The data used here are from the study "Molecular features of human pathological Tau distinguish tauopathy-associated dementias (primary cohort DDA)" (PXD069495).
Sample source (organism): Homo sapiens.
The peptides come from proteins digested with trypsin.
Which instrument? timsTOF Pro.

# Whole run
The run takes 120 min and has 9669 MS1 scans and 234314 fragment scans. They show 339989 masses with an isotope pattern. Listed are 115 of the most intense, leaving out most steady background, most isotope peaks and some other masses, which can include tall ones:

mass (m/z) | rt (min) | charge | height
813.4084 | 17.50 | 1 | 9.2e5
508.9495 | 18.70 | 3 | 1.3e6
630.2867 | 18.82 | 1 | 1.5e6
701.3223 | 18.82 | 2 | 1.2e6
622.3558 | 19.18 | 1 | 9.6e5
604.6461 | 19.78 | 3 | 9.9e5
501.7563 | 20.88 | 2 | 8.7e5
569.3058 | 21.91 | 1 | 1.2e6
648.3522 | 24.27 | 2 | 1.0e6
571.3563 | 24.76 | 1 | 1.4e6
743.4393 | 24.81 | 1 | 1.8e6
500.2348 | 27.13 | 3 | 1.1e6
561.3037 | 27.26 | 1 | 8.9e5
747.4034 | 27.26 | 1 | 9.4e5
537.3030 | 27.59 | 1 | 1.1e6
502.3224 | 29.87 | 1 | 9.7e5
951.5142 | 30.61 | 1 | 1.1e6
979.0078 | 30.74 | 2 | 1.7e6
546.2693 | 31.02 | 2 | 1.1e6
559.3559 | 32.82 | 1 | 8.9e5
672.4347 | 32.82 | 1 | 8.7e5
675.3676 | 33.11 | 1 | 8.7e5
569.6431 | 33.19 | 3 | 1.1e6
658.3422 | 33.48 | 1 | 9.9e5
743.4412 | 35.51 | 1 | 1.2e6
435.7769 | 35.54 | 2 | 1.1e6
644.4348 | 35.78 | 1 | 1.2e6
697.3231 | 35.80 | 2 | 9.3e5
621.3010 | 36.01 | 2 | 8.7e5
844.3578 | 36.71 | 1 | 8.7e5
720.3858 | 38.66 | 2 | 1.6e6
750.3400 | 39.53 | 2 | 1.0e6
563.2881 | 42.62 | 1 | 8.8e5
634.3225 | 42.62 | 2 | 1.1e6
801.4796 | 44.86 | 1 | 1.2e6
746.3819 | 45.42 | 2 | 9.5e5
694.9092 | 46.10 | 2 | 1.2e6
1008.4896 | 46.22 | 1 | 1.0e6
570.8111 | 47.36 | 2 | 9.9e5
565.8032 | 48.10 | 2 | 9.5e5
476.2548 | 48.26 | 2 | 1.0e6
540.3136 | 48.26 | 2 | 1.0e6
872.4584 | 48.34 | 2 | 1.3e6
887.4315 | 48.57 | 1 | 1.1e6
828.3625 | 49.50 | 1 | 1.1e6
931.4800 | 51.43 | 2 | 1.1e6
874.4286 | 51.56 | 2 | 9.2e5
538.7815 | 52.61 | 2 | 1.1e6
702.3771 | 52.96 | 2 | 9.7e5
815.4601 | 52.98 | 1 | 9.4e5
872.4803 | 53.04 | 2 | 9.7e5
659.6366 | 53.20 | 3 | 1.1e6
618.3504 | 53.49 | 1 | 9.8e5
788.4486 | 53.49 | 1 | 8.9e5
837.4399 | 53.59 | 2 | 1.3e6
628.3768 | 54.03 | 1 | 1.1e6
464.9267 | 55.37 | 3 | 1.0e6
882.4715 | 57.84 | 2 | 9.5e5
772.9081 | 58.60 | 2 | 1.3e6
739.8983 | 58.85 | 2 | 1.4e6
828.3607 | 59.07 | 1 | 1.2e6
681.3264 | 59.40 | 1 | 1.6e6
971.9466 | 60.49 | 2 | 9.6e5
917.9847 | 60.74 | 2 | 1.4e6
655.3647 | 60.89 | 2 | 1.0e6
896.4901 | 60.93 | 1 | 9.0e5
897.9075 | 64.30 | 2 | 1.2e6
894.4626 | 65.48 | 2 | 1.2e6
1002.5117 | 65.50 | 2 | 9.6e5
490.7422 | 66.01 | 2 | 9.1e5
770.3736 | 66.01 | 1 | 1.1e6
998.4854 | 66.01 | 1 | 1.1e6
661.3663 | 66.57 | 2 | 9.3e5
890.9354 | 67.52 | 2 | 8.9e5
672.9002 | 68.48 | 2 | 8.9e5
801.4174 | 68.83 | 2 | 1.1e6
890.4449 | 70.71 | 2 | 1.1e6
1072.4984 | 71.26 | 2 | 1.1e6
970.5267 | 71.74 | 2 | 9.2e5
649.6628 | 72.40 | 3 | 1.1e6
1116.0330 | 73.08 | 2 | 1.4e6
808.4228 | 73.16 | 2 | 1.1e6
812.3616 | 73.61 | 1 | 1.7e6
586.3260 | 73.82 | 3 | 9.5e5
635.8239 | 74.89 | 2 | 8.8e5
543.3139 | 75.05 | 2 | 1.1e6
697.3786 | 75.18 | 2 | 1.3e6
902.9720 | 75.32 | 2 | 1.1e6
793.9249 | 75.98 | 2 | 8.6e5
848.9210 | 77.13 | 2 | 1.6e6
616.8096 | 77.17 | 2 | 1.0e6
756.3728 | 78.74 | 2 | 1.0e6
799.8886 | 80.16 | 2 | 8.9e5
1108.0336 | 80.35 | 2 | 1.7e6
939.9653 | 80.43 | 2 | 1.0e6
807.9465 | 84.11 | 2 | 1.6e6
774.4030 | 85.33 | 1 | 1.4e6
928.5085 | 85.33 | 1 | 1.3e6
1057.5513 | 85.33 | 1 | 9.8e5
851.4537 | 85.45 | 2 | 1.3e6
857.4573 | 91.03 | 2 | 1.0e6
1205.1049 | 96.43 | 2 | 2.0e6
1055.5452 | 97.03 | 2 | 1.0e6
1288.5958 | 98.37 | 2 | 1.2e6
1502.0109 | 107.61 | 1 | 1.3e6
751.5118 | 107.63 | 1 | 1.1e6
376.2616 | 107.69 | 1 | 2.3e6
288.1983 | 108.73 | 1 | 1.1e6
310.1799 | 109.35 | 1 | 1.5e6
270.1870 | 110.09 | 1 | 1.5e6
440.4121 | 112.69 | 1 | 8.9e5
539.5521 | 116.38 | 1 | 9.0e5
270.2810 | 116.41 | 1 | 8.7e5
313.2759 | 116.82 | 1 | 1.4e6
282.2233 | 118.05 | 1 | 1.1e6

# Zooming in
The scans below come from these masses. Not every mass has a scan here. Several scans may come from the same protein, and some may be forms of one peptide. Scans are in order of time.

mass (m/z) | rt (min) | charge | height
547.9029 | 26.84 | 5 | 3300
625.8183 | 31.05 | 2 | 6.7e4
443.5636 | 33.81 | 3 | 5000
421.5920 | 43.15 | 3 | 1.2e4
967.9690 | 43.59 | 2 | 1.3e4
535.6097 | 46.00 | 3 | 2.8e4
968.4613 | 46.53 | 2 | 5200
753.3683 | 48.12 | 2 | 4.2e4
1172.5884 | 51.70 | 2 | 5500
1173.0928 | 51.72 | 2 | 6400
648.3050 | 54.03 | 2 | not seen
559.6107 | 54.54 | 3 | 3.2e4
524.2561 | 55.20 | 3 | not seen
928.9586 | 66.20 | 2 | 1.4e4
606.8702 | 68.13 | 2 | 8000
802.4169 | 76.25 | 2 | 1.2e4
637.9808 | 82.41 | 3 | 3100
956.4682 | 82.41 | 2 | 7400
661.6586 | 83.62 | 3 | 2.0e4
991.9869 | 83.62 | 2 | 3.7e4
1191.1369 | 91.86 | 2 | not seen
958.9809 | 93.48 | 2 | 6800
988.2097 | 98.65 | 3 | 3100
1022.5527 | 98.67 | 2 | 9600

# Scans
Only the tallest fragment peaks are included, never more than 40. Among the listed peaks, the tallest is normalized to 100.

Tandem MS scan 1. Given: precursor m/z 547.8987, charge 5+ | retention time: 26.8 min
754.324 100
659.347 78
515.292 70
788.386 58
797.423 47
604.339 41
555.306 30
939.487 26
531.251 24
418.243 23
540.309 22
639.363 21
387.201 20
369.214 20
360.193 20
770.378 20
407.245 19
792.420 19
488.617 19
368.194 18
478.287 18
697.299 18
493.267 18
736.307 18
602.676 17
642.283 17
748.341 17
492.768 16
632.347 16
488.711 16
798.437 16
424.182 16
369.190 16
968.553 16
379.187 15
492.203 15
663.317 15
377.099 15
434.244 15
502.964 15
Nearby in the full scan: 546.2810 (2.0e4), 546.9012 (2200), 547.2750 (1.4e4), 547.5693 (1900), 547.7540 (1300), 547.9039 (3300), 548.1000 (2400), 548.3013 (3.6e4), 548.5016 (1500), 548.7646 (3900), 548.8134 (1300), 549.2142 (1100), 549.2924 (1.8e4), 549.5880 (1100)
Likeliest peptide: DPTQKPSPHPVKPLSAAPVEGSPDRK
Confidence: 60%
Fragment ions: {"659.347": "y6", "515.292": "y4", "788.386": "y7", "418.243": "y3", "369.214": "internal-PLSA", "770.378": "y7-H2O", "493.267": "y9++ M+1", "492.768": "y9++", "424.182": "b4-H2O", "369.190": "internal-PDR"}

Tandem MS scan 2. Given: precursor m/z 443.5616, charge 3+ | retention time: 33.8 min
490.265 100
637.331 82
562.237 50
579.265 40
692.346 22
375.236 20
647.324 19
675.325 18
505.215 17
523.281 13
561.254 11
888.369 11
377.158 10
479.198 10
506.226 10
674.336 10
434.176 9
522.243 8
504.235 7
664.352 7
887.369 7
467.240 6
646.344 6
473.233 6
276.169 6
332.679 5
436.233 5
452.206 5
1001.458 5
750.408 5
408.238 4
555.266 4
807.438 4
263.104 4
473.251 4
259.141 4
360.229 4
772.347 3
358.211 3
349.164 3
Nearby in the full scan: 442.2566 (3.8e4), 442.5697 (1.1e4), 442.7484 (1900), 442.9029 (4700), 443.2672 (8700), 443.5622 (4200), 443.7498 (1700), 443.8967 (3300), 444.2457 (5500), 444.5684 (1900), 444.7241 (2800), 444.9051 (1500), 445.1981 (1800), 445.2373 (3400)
Likeliest peptide: QQHGAGLFDVTR
Confidence: 99%
Fragment ions: {"490.265": "y4", "637.331": "y5", "562.237": "b6-NH3", "579.265": "b6", "692.346": "b7", "375.236": "y3", "675.325": "b7-NH3", "505.215": "b5-NH3", "561.254": "b6-H2O", "377.158": "b3-NH3", "674.336": "b7-H2O", "434.176": "b4-NH3", "522.243": "b5", "504.235": "b5-H2O", "664.352": "a7", "473.233": "y4-NH3", "276.169": "y2", "750.408": "y6", "807.438": "y7", "263.104": "internal-FD", "259.141": "y2-NH3", "358.211": "y3-NH3"}

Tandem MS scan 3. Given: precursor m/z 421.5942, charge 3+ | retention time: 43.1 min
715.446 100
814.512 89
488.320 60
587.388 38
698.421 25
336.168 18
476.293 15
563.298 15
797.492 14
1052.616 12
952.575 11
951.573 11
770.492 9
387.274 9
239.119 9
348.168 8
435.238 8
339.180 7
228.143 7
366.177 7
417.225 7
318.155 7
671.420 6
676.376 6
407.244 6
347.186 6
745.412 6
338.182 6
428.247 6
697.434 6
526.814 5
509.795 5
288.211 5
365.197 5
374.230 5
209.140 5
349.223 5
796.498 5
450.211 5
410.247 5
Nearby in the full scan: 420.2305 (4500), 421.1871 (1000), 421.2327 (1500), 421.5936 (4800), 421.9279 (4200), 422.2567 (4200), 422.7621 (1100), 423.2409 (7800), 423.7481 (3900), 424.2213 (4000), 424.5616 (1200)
Likeliest peptide: LPTHVQVTVLR
Confidence: 99%
Fragment ions: {"715.446": "y6", "814.512": "y7", "488.320": "y4", "587.388": "y5", "698.421": "y6-NH3", "336.168": "internal-PTH", "476.293": "y8++", "563.298": "internal-PTHVQ", "797.492": "y7-NH3", "1052.616": "y9", "952.575": "y8 M+1", "951.573": "y8", "387.274": "y3", "435.238": "internal-PTHV", "318.155": "internal-PTH-H2O", "676.376": "b6", "338.182": "internal-THV", "697.434": "y6-H2O", "526.814": "y9++", "349.223": "y6-H2O++", "796.498": "y7-H2O"}

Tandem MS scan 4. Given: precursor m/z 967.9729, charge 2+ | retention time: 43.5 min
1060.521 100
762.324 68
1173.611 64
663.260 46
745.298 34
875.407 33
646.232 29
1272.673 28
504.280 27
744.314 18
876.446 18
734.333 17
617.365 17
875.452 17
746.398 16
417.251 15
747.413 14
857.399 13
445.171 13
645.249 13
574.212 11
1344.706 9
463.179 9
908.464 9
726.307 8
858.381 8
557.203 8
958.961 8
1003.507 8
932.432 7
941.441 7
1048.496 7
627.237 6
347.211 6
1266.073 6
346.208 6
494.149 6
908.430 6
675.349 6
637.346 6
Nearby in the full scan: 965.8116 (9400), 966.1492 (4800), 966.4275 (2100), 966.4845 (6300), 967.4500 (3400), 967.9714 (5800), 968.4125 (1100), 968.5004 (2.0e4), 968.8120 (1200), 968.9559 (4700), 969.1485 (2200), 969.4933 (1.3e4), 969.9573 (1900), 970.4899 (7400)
Likeliest peptide: SNSSSEAVLGQEELSAQAK
Confidence: 99%
Fragment ions: {"1060.521": "y10", "762.324": "b8", "1173.611": "y11", "663.260": "b7", "745.298": "b8-NH3", "875.407": "b9", "646.232": "b7-NH3", "1272.673": "y12", "504.280": "y5", "744.314": "b8-H2O", "734.333": "a8", "617.365": "y6", "875.452": "y8", "746.398": "y7", "417.251": "y4", "857.399": "b9-H2O", "445.171": "b5-H2O", "645.249": "b7-H2O", "574.212": "b6-H2O", "463.179": "b5", "858.381": "b9-NH3", "958.961": "precursor-H2O++", "1003.507": "y9", "932.432": "b10", "346.208": "y3"}

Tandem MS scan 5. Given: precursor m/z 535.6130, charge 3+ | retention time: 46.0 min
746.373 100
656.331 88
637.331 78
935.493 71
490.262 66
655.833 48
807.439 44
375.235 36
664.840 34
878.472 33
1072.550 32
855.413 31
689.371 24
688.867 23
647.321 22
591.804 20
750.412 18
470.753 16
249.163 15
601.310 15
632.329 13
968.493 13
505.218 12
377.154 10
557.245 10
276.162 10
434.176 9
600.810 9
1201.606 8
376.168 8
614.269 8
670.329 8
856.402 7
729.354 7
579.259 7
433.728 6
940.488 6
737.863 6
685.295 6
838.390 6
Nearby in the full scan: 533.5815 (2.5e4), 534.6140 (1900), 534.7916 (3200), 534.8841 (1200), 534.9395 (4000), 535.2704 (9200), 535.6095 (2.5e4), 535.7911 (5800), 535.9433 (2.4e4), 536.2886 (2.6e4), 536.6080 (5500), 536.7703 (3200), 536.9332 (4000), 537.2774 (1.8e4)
Compared with scan 2, this peptide measures about 276.15 Da heavier. Shared peaks include that scan's y2, y3, y4, y5, y6 and y7. Moved by the same mass: scan 2's b6 to 855.413 (b8 here), b7 to 968.493 (b9 here).
Likeliest peptide: LYQQHGAGLFDVTR
Confidence: 99%
Fragment ions: {"746.373": "y13++", "656.331": "b12-H2O++", "637.331": "y5", "935.493": "y9", "490.262": "y4", "655.833": "y12-H2O++", "807.439": "y7", "375.235": "y3", "664.840": "y12++", "878.472": "y8", "1072.550": "y10", "855.413": "b8", "591.804": "y11-H2O++", "750.412": "y6", "249.163": "a2", "968.493": "b9", "557.245": "internal-YQQH", "276.162": "y2", "600.810": "y11++", "670.329": "b5", "737.863": "y13-NH3++", "838.390": "b8-NH3"}

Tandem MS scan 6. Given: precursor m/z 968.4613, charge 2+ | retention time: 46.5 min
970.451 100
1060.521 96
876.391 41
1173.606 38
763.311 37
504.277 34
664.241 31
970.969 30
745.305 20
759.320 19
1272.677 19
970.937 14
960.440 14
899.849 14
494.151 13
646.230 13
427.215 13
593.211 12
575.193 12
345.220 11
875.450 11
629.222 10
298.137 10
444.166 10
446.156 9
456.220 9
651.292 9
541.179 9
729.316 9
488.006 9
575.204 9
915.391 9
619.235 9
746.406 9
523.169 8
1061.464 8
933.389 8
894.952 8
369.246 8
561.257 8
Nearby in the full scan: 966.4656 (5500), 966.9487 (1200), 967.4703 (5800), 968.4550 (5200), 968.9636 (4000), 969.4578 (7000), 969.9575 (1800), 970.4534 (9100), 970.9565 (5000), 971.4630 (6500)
Compared with scan 4, the neutral mass is about 0.98 Da heavier. Shared peaks include scan 4's y5, y7, y8, y10, y11 and y12. Shifted by that mass: that scan's b7 to 664.241, b8 to 763.311, b9 to 876.391.
Likeliest peptide: SN[Deamidated]SSSEAVLGQEELSAQAK
Confidence: 85%
Fragment ions: {"1060.521": "y10", "876.391": "b9", "1173.606": "y11", "763.311": "b8", "504.277": "y5", "664.241": "b7", "745.305": "b8-H2O", "1272.677": "y12", "646.230": "b7-H2O", "593.211": "b6", "575.193": "b6-H2O", "875.450": "y8", "446.156": "b5-H2O", "915.391": "b10-H2O", "746.406": "y7", "1061.464": "b11"}

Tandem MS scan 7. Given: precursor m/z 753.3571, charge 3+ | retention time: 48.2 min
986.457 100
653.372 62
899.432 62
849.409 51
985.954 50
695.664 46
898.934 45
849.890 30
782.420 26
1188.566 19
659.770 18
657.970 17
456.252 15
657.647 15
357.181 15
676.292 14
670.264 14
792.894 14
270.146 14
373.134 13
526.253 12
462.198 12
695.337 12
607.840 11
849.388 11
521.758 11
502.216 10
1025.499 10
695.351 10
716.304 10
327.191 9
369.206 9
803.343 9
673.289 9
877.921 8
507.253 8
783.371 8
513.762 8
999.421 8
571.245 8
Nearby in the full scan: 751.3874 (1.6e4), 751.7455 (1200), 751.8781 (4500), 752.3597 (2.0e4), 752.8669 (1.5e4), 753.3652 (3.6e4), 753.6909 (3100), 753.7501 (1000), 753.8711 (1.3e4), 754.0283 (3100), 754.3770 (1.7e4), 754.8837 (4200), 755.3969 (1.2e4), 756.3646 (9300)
Likeliest peptide: SSLC[Propionamide]VN[Deamidated]GSHIYNEEPQGPVR
Confidence: 85%
Fragment ions: {"986.457": "y17++ M+1", "653.372": "y6", "899.432": "y16++ M+1", "985.954": "y17++", "898.934": "y16++", "782.420": "y7", "1188.566": "y10", "676.292": "b6", "270.146": "b3-H2O", "373.134": "internal-NEE", "462.198": "b4", "695.337": "y18+++", "849.388": "y15++", "1025.499": "y9", "716.304": "b7-NH3", "327.191": "y6++", "803.343": "b14++", "783.371": "y14-NH3++"}

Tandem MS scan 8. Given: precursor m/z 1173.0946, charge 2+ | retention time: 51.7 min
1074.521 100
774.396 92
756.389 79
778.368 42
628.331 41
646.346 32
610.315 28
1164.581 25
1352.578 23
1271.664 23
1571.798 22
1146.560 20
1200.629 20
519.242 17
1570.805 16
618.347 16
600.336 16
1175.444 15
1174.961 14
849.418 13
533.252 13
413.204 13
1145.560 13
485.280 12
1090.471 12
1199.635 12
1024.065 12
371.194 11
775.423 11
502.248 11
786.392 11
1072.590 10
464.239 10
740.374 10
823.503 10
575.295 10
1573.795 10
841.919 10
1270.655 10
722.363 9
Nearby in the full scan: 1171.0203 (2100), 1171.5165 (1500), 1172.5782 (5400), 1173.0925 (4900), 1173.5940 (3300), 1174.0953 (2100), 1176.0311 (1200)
Likeliest peptide: TVTSGSIQPVTQAPQAGQMVDTK selected as M+1
Confidence: 55%
Also possible: TVTSGSIQPVTQ[Deamidated]APQAGQMVDTK [35%]
Fragment ions (first sequence): {"1074.521": "y10", "774.396": "b8", "756.389": "b8-H2O", "778.368": "y7", "628.331": "b7-H2O", "646.346": "b7", "1271.664": "b13 M+1", "1571.798": "y15 M+1", "1146.560": "y11 M+1", "1200.629": "b12 M+1", "1570.805": "y15", "618.347": "a7", "849.418": "y8", "533.252": "b6", "1145.560": "y11", "1199.635": "b12", "371.194": "b4-H2O", "575.295": "y5-H2O", "1270.655": "b13"}

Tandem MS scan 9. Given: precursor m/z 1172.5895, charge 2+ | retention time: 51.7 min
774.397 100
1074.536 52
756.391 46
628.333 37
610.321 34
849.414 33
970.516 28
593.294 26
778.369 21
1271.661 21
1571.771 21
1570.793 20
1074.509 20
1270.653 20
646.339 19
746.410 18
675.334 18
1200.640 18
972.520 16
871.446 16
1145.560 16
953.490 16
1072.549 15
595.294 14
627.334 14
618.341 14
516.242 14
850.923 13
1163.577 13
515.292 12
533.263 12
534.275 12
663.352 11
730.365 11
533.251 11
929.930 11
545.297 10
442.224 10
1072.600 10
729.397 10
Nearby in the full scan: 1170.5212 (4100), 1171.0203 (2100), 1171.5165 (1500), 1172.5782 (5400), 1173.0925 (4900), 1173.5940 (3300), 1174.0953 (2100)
Likeliest peptide: TVTSGSIQPVTQAPQAGQMVDTK
Confidence: 99%
Fragment ions: {"774.397": "b8", "1074.536": "y10", "756.391": "b8-H2O", "628.333": "b7-H2O", "849.414": "y8", "970.516": "b10", "593.294": "y5", "778.369": "y7", "1271.661": "b13 M+1", "1570.793": "y15", "1270.653": "b13", "646.339": "b7", "871.446": "b9", "1145.560": "y11", "953.490": "b10-NH3", "1072.549": "y21++", "618.341": "a7", "1163.577": "precursor-H2O++", "533.251": "b6"}

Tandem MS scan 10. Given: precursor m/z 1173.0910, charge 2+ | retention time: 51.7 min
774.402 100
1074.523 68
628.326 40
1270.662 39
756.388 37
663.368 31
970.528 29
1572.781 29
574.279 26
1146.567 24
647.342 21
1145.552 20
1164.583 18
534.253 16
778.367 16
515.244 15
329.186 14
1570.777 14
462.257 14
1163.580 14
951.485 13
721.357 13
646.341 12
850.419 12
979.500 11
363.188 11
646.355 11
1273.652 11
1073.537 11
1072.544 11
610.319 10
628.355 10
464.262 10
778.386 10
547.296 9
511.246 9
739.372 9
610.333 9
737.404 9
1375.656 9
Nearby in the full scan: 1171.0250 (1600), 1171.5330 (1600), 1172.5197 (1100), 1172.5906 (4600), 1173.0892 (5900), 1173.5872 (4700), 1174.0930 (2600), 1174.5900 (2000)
Likeliest peptide: TVTSGSIQPVTQAPQAGQMVDTK selected as M+1
Confidence: 85%
Fragment ions: {"774.402": "b8", "1074.523": "y10", "628.326": "b7-H2O", "1270.662": "b13", "756.388": "b8-H2O", "970.528": "b10", "647.342": "b7 M+1", "1145.552": "y11", "778.367": "y7", "515.244": "b6-H2O", "1570.777": "y15", "462.257": "y4", "1163.580": "precursor-H2O++", "721.357": "y6", "646.341": "b7", "363.188": "y3", "1072.544": "y21++"}

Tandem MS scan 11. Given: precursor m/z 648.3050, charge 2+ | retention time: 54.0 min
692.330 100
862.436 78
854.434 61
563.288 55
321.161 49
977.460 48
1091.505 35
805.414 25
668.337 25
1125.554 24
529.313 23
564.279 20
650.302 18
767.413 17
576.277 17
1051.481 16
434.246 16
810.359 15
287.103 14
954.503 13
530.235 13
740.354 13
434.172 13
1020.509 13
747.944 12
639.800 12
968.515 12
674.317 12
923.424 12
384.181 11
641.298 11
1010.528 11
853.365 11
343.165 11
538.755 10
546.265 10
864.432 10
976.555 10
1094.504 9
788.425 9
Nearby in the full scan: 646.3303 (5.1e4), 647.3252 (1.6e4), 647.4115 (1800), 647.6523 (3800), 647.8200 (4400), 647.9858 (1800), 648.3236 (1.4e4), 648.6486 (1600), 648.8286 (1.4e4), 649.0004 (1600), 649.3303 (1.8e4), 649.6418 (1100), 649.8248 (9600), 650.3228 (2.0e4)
Likeliest peptide: GFNDGLEELC[Propionamide]K
Confidence: 99%
Fragment ions: {"692.330": "y5", "862.436": "y7", "563.288": "y4", "321.161": "y2", "977.460": "y8", "1091.505": "y9", "805.414": "y6", "434.246": "y3", "434.172": "b4", "674.317": "y5-H2O", "546.265": "y9++"}
Looks chimeric with: GIDGVSVTSFSAR (2+, m/z 648.34): b4 343.165, y6 668.337, y8 854.434, y10 1010.528, y11 1125.554

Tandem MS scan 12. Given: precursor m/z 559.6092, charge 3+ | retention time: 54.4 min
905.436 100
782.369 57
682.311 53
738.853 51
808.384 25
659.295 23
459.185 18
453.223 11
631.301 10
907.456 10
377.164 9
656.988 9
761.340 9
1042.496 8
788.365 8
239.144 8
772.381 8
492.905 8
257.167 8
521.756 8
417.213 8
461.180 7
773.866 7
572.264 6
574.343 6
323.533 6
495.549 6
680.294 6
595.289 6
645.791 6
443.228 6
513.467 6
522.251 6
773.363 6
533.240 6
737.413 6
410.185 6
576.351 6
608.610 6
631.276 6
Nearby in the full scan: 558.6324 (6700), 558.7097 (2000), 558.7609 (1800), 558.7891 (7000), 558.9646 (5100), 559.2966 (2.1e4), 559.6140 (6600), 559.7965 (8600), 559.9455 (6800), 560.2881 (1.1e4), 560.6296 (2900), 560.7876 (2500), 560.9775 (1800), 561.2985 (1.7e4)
Likeliest peptide: LSLC[Propionamide]FHPPGYSEQK
Confidence: 99%
Fragment ions: {"905.436": "y8", "782.369": "y13++", "682.311": "y11++", "738.853": "y12++", "808.384": "y7", "459.185": "internal-C[Propionamide]FH", "453.223": "y8++", "1042.496": "y9", "772.381": "b6", "492.905": "y12+++", "521.756": "y9++", "773.866": "y13-H2O++ M+1", "572.264": "internal-LC[Propionamide]FH", "595.289": "y10++", "773.363": "y13-H2O++", "631.276": "internal-PPGYSE"}

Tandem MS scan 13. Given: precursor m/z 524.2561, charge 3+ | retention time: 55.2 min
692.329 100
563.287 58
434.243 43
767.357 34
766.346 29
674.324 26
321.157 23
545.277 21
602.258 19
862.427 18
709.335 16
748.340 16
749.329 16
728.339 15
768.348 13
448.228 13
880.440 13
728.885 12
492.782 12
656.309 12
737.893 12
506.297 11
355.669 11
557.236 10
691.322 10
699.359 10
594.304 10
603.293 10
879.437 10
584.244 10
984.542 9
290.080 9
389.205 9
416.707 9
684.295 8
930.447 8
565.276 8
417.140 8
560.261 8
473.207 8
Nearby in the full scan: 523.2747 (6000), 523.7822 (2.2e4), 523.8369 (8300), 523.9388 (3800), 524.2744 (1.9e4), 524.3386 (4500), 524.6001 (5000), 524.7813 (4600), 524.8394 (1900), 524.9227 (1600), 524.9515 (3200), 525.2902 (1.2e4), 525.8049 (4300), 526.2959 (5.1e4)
Relative to scan 11, this peptide measures about 275.15 Da heavier. Shared peaks include that scan's y2, y3, y4, y5 and y7. Shifted by that mass: scan 11's b4 to 709.335 (b6 here).
Likeliest peptide: FKGFNDGLEELC[Propionamide]K
Confidence: 99%
Fragment ions: {"692.329": "y5", "563.287": "y4", "434.243": "y3", "766.346": "b7", "674.324": "y5-H2O", "321.157": "y2", "545.277": "y4-H2O", "862.427": "y7", "709.335": "b6", "748.340": "b7-H2O", "749.329": "b7-NH3", "691.322": "b6-H2O", "594.304": "b5", "879.437": "b8", "560.261": "b10-H2O++"}

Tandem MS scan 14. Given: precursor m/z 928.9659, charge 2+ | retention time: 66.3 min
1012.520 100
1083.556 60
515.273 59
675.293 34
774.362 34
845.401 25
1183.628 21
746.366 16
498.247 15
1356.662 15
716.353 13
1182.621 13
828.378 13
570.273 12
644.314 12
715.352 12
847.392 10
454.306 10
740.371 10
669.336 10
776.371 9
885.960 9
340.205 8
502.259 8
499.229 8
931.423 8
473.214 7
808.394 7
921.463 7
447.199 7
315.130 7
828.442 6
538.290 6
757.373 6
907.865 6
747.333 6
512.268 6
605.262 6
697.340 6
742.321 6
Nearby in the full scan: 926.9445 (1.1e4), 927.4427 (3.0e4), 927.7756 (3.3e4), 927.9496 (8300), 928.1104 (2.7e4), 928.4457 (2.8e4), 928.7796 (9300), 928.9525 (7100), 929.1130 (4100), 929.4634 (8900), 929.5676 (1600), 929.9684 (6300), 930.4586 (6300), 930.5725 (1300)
Likeliest peptide: VAAMQC[Propionamide]VAPSIAEPGWR
Confidence: 99%
Fragment ions: {"1012.520": "y9", "1083.556": "y10", "515.273": "y4", "675.293": "b6", "774.362": "b7", "845.401": "b8", "746.366": "a7", "498.247": "y4-NH3", "1356.662": "y12", "1182.621": "y11", "828.378": "b8-NH3", "644.314": "y5", "715.352": "y6", "473.214": "internal-QC[Propionamide]VA", "808.394": "y14++", "828.442": "y7", "697.340": "y6-H2O"}

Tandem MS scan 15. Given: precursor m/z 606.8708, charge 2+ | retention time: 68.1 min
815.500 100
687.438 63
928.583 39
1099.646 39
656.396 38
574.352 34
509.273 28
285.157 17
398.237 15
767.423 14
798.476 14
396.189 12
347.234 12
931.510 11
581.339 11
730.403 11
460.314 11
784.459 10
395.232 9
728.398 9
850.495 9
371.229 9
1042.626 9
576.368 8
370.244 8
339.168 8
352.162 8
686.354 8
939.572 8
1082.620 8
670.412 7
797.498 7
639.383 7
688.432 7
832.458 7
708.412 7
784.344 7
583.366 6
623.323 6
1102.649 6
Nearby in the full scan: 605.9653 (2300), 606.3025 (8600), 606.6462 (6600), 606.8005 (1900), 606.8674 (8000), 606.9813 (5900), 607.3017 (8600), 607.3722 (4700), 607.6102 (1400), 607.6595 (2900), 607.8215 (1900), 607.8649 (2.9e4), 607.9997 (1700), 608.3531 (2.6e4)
Likeliest peptide: LGNLQLNLLSK
Confidence: 99%
Fragment ions: {"815.500": "y7", "687.438": "y6", "928.583": "y8", "1099.646": "y10", "574.352": "y5", "509.273": "b5-NH3", "285.157": "b3", "398.237": "b4", "798.476": "y7-NH3", "347.234": "y3", "460.314": "y4", "1042.626": "y9", "370.244": "a4", "1082.620": "y10-NH3", "670.412": "y6-NH3", "797.498": "y7-H2O", "639.383": "b6"}

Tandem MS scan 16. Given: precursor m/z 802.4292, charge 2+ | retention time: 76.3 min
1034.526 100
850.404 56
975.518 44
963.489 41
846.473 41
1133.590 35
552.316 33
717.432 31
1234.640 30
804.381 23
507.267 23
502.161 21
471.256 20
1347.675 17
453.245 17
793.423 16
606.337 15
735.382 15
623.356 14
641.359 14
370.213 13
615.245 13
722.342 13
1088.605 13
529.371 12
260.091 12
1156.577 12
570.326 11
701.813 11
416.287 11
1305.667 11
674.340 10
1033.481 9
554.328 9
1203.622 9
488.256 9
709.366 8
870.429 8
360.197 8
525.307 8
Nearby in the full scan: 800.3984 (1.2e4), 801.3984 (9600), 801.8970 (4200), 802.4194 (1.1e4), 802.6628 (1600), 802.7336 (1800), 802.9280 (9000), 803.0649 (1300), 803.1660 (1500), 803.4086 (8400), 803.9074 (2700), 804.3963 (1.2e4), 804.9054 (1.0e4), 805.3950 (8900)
Likeliest peptide: LGQATVALDEVFGAGR
Confidence: 99%
Fragment ions: {"1034.526": "y10", "850.404": "y8", "963.489": "y9", "1133.590": "y11", "552.316": "b6-H2O", "1234.640": "y12", "507.267": "y5", "471.256": "b5", "453.245": "b5-H2O", "793.423": "precursor-H2O++", "606.337": "y6", "735.382": "y7", "623.356": "b7-H2O", "641.359": "b7", "370.213": "b4", "570.326": "b6", "1305.667": "y13", "360.197": "y4"}

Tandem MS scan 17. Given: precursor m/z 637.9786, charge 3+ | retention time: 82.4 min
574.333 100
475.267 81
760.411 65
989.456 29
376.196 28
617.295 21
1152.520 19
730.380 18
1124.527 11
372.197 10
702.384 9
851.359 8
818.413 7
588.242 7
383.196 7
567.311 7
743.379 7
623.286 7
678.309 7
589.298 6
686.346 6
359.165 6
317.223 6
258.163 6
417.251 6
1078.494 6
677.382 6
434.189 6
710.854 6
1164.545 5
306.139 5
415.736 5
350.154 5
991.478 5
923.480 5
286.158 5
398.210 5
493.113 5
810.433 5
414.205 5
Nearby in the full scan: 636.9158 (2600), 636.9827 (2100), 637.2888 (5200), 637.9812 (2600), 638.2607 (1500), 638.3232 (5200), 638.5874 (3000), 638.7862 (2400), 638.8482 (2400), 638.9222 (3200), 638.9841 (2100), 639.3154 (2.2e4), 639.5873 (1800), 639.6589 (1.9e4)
Likeliest peptide: YPDVAALSDGYWVVSNR
Confidence: 90%
Fragment ions: {"574.333": "y5", "475.267": "y4", "760.411": "y6", "989.456": "b10", "376.196": "y3", "617.295": "b6", "1152.520": "b11", "730.380": "b7", "1124.527": "a11", "372.197": "y6-NH3++", "702.384": "a7", "383.196": "internal-PDVA", "743.379": "y6-NH3", "589.298": "a6", "359.165": "y3-NH3", "258.163": "internal-WV-CO", "1078.494": "y9-NH3", "710.854": "y13-NH3++", "1164.545": "y10-H2O", "350.154": "internal-YW", "923.480": "y7", "286.158": "internal-WV"}

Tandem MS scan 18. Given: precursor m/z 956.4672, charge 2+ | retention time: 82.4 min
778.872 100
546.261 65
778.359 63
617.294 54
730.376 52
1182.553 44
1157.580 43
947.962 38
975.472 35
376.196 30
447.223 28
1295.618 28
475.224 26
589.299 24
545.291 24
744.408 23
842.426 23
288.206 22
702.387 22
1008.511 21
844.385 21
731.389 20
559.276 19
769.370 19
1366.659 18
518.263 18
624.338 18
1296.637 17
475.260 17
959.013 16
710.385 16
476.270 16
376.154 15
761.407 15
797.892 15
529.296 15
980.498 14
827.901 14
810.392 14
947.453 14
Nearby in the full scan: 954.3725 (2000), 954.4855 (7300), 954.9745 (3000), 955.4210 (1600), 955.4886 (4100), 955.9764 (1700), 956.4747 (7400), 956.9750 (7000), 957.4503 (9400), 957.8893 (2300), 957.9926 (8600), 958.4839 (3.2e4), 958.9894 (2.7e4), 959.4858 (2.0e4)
Same neutral mass as scan 17, in a different charge state and at about the same time. Recurring here: that scan's b6, b7, y3 and y4.
Likeliest peptide: YPDVAALSDGYWVVSNR
Confidence: 99%
Fragment ions: {"546.261": "b5", "617.294": "b6", "730.376": "b7", "1182.553": "y10", "947.962": "precursor-NH3++", "376.196": "y3", "447.223": "a4", "1295.618": "y11", "475.224": "b4", "589.299": "a6", "702.387": "a7", "1366.659": "y12", "518.263": "a5", "475.260": "y4", "376.154": "b3", "980.498": "y8", "947.453": "precursor-H2O++"}

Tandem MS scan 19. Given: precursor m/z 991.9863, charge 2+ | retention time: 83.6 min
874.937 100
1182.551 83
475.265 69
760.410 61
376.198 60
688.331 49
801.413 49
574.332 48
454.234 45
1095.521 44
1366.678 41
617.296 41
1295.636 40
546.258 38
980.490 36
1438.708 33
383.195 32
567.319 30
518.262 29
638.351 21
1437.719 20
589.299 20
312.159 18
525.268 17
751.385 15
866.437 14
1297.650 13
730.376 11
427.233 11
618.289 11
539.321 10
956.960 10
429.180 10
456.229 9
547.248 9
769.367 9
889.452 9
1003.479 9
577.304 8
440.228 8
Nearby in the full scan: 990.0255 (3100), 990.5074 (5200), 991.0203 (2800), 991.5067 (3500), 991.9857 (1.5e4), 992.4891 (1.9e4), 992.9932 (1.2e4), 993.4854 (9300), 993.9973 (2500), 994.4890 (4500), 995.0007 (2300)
Compared with scan 18, this peptide measures about 71.04 Da heavier. Recurring here: scan 18's y3, y4, y8, y10, y11 and y12. Shifted by that mass: scan 18's b4 to 546.258 (b5 here), b5 to 617.296 (b6 here), b6 to 688.331 (b7 here), b7 to 801.413 (b8 here).
Likeliest peptide: AYPDVAALSDGYWVVSNR
Confidence: 99%
Fragment ions: {"874.937": "y16++", "1182.551": "y10", "475.265": "y4", "760.410": "y6", "376.198": "y3", "688.331": "b7", "801.413": "b8", "574.332": "y5", "454.234": "internal-PDVAA", "1095.521": "y9", "1366.678": "y12", "617.296": "b6", "1295.636": "y11", "546.258": "b5", "980.490": "y8", "383.195": "internal-PDVA", "567.319": "internal-PDVAAL", "518.262": "a5", "1437.719": "y13", "589.299": "a6", "312.159": "internal-PDV", "866.437": "y16-NH3++", "429.180": "b4-H2O", "1003.479": "b10"}

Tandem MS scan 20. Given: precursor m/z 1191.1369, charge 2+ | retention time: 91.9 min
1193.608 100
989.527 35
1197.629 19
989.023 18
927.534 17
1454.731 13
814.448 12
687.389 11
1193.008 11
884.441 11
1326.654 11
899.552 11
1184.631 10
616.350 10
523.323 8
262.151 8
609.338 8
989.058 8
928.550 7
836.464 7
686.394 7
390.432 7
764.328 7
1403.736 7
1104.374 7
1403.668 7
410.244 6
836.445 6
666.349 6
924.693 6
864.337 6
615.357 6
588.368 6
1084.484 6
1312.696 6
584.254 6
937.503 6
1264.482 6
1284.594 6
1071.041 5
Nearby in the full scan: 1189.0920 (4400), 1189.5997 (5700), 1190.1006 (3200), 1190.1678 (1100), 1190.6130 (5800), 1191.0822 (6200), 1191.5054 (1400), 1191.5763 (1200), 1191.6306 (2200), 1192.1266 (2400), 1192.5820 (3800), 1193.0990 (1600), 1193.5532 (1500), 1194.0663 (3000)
Likeliest peptide: AGIYPIAQIQEPYTAVGYLASR
Confidence: 99%
Fragment ions: {"989.527": "y18++ M+1", "1197.629": "y11", "989.023": "y18++", "927.534": "b9", "1454.731": "y13", "814.448": "b8", "1326.654": "y12", "1184.631": "b11", "523.323": "internal-PIAQI", "262.151": "y2", "609.338": "y5", "836.464": "y8", "686.394": "b7", "666.349": "y6", "615.357": "b6", "937.503": "y9"}

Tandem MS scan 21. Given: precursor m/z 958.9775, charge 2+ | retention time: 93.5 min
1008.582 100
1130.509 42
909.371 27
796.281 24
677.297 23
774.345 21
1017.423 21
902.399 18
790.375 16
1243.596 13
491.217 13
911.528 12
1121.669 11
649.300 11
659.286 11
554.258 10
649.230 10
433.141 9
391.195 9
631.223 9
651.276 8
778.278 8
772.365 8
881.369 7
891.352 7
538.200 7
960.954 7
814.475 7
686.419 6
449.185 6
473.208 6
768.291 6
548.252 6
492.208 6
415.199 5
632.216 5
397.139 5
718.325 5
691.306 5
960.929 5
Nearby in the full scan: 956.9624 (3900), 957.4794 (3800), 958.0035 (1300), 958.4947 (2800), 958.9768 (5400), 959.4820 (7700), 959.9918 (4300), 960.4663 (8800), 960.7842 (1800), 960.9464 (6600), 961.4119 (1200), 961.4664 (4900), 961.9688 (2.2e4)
Likeliest peptide: EEC[Propionamide]SFELPPGALDGLLR
Confidence: 90%
Fragment ions: {"1008.582": "y10", "909.371": "b7", "796.281": "b6", "911.528": "y9", "1121.669": "y11", "649.230": "b5-H2O", "433.141": "b3", "778.278": "b6-H2O", "881.369": "a7", "891.352": "b7-H2O", "538.200": "internal-EC[Propionamide]SF", "814.475": "y8", "686.419": "y6", "768.291": "a6"}

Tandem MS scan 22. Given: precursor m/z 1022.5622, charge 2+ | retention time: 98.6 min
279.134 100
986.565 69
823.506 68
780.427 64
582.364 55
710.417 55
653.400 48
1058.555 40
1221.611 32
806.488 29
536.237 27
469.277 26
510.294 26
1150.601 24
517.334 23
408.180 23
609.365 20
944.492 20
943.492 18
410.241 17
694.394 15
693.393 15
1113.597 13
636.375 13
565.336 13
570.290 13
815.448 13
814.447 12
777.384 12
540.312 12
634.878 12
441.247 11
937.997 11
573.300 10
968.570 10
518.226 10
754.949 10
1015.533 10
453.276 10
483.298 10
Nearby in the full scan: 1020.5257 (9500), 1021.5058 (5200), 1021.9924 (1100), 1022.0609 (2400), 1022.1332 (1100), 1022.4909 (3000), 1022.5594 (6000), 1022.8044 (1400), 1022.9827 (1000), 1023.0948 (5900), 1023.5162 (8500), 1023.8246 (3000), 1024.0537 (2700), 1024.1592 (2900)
Likeliest peptide: QLQVLAGIYPIAQIQEPY
Confidence: 99%
Fragment ions: {"279.134": "y2", "986.565": "b9", "823.506": "b8", "582.364": "b5", "710.417": "b7", "653.400": "b6", "1058.555": "y9", "1221.611": "y10", "806.488": "b8-NH3", "536.237": "y4", "469.277": "b4", "408.180": "y3", "944.492": "y8-H2O M+1", "943.492": "y8-H2O", "410.241": "internal-PIAQ", "693.393": "b7-NH3", "636.375": "b6-NH3", "565.336": "b5-NH3", "777.384": "y6", "441.247": "internal-AQIQ", "968.570": "b9-H2O", "518.226": "y4-H2O"}

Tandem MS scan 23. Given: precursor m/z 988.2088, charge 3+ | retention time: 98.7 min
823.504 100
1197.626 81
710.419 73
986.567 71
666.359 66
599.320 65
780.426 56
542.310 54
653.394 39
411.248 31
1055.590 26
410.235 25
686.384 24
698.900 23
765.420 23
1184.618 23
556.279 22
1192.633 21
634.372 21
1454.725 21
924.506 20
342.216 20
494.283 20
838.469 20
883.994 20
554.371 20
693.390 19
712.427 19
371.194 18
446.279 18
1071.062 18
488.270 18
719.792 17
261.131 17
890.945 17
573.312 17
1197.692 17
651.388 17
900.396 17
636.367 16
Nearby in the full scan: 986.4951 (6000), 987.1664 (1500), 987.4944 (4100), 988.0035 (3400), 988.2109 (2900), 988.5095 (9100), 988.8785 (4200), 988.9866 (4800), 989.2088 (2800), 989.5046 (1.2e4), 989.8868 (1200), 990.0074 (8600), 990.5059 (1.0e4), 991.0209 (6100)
Compared with scan 20, the neutral mass is about 581.35 Da heavier. Recurring here: scan 20's y6, y11 and y13.
Likeliest peptide: QLQVLAGIYPIAQIQEPYTAVGYLASR
Confidence: 90%
Fragment ions: {"823.504": "b8", "1197.626": "y11", "710.419": "b7", "986.567": "b9", "666.359": "y6", "599.320": "y11++", "653.394": "b6", "765.420": "y7", "1454.725": "y13", "342.216": "a3", "693.390": "b7-NH3", "371.194": "internal-IQE", "446.279": "y4", "636.367": "b6-NH3"}

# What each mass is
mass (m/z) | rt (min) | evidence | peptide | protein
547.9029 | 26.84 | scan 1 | DPTQKPSPHPVKPLSAAPVEGSPDRK (uncertain) | RAB11FIP5, if the peptide is right
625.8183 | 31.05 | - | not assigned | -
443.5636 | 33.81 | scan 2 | QQHGAGLFDVTR | TPP1
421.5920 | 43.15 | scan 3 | LPTHVQVTVLR | RAB11FIP5
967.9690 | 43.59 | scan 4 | SNSSSEAVLGQEELSAQAK | RAB11FIP5
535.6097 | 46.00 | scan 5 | LYQQHGAGLFDVTR | TPP1
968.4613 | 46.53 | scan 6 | SN[Deamidated]SSSEAVLGQEELSAQAK | RAB11FIP5
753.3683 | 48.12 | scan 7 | SSLC[Propionamide]VN[Deamidated]GSHIYNEEPQGPVR | RAB11FIP5
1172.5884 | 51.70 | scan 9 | TVTSGSIQPVTQAPQAGQMVDTK | RAB11FIP5
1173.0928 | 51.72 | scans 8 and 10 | TVTSGSIQPVTQAPQAGQMVDTK selected as M+1 | RAB11FIP5
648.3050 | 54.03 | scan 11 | GFNDGLEELC[Propionamide]K | EXOC7
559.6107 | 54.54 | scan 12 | LSLC[Propionamide]FHPPGYSEQK | GNL1
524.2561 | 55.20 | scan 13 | FKGFNDGLEELC[Propionamide]K | EXOC7
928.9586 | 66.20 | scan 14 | VAAMQC[Propionamide]VAPSIAEPGWR | TRAPPC9
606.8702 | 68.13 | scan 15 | LGNLQLNLLSK | EXOC7
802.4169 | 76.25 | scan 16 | LGQATVALDEVFGAGR | RAB11FIP5
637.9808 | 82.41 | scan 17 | YPDVAALSDGYWVVSNR | TPP1
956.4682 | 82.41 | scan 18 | YPDVAALSDGYWVVSNR | TPP1
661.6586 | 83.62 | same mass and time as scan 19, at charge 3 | AYPDVAALSDGYWVVSNR | TPP1
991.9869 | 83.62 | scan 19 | AYPDVAALSDGYWVVSNR | TPP1
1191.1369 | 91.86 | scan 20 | AGIYPIAQIQEPYTAVGYLASR | GNL1
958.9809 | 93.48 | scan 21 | EEC[Propionamide]SFELPPGALDGLLR | RAB11FIP5
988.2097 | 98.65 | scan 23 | QLQVLAGIYPIAQIQEPYTAVGYLASR | GNL1
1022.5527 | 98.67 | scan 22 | QLQVLAGIYPIAQIQEPY | GNL1

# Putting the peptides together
- Scans 2, 5, 17, 18 and 19: 4 peptides of Tripeptidyl-peptidase 1 (TPP1, O14773). These scans cover residues 448-465 and 507-520 of its 563 residues.
- Scans 3, 4, 6, 7, 8, 9, 10, 16 and 21: 6 peptides of Rab11 family-interacting protein 5 (RAB11FIP5, Q9BXF6). These scans cover residues 17-27, 71-87, 124-139, 334-353, 393-411 and 561-583 of its 653 residues. Scan 1 may belong here too.
- Scans 11, 13 and 15: 3 peptides of Exocyst complex component 7 (EXOC7, Q9UPT5). These scans cover residues 553-563 and 656-668 of its 735 residues.
- Scans 12, 20, 22 and 23: 4 peptides of Guanine nucleotide-binding protein-like 1 (GNL1, P36915). These scans cover residues 424-450 and 514-527 of its 607 residues.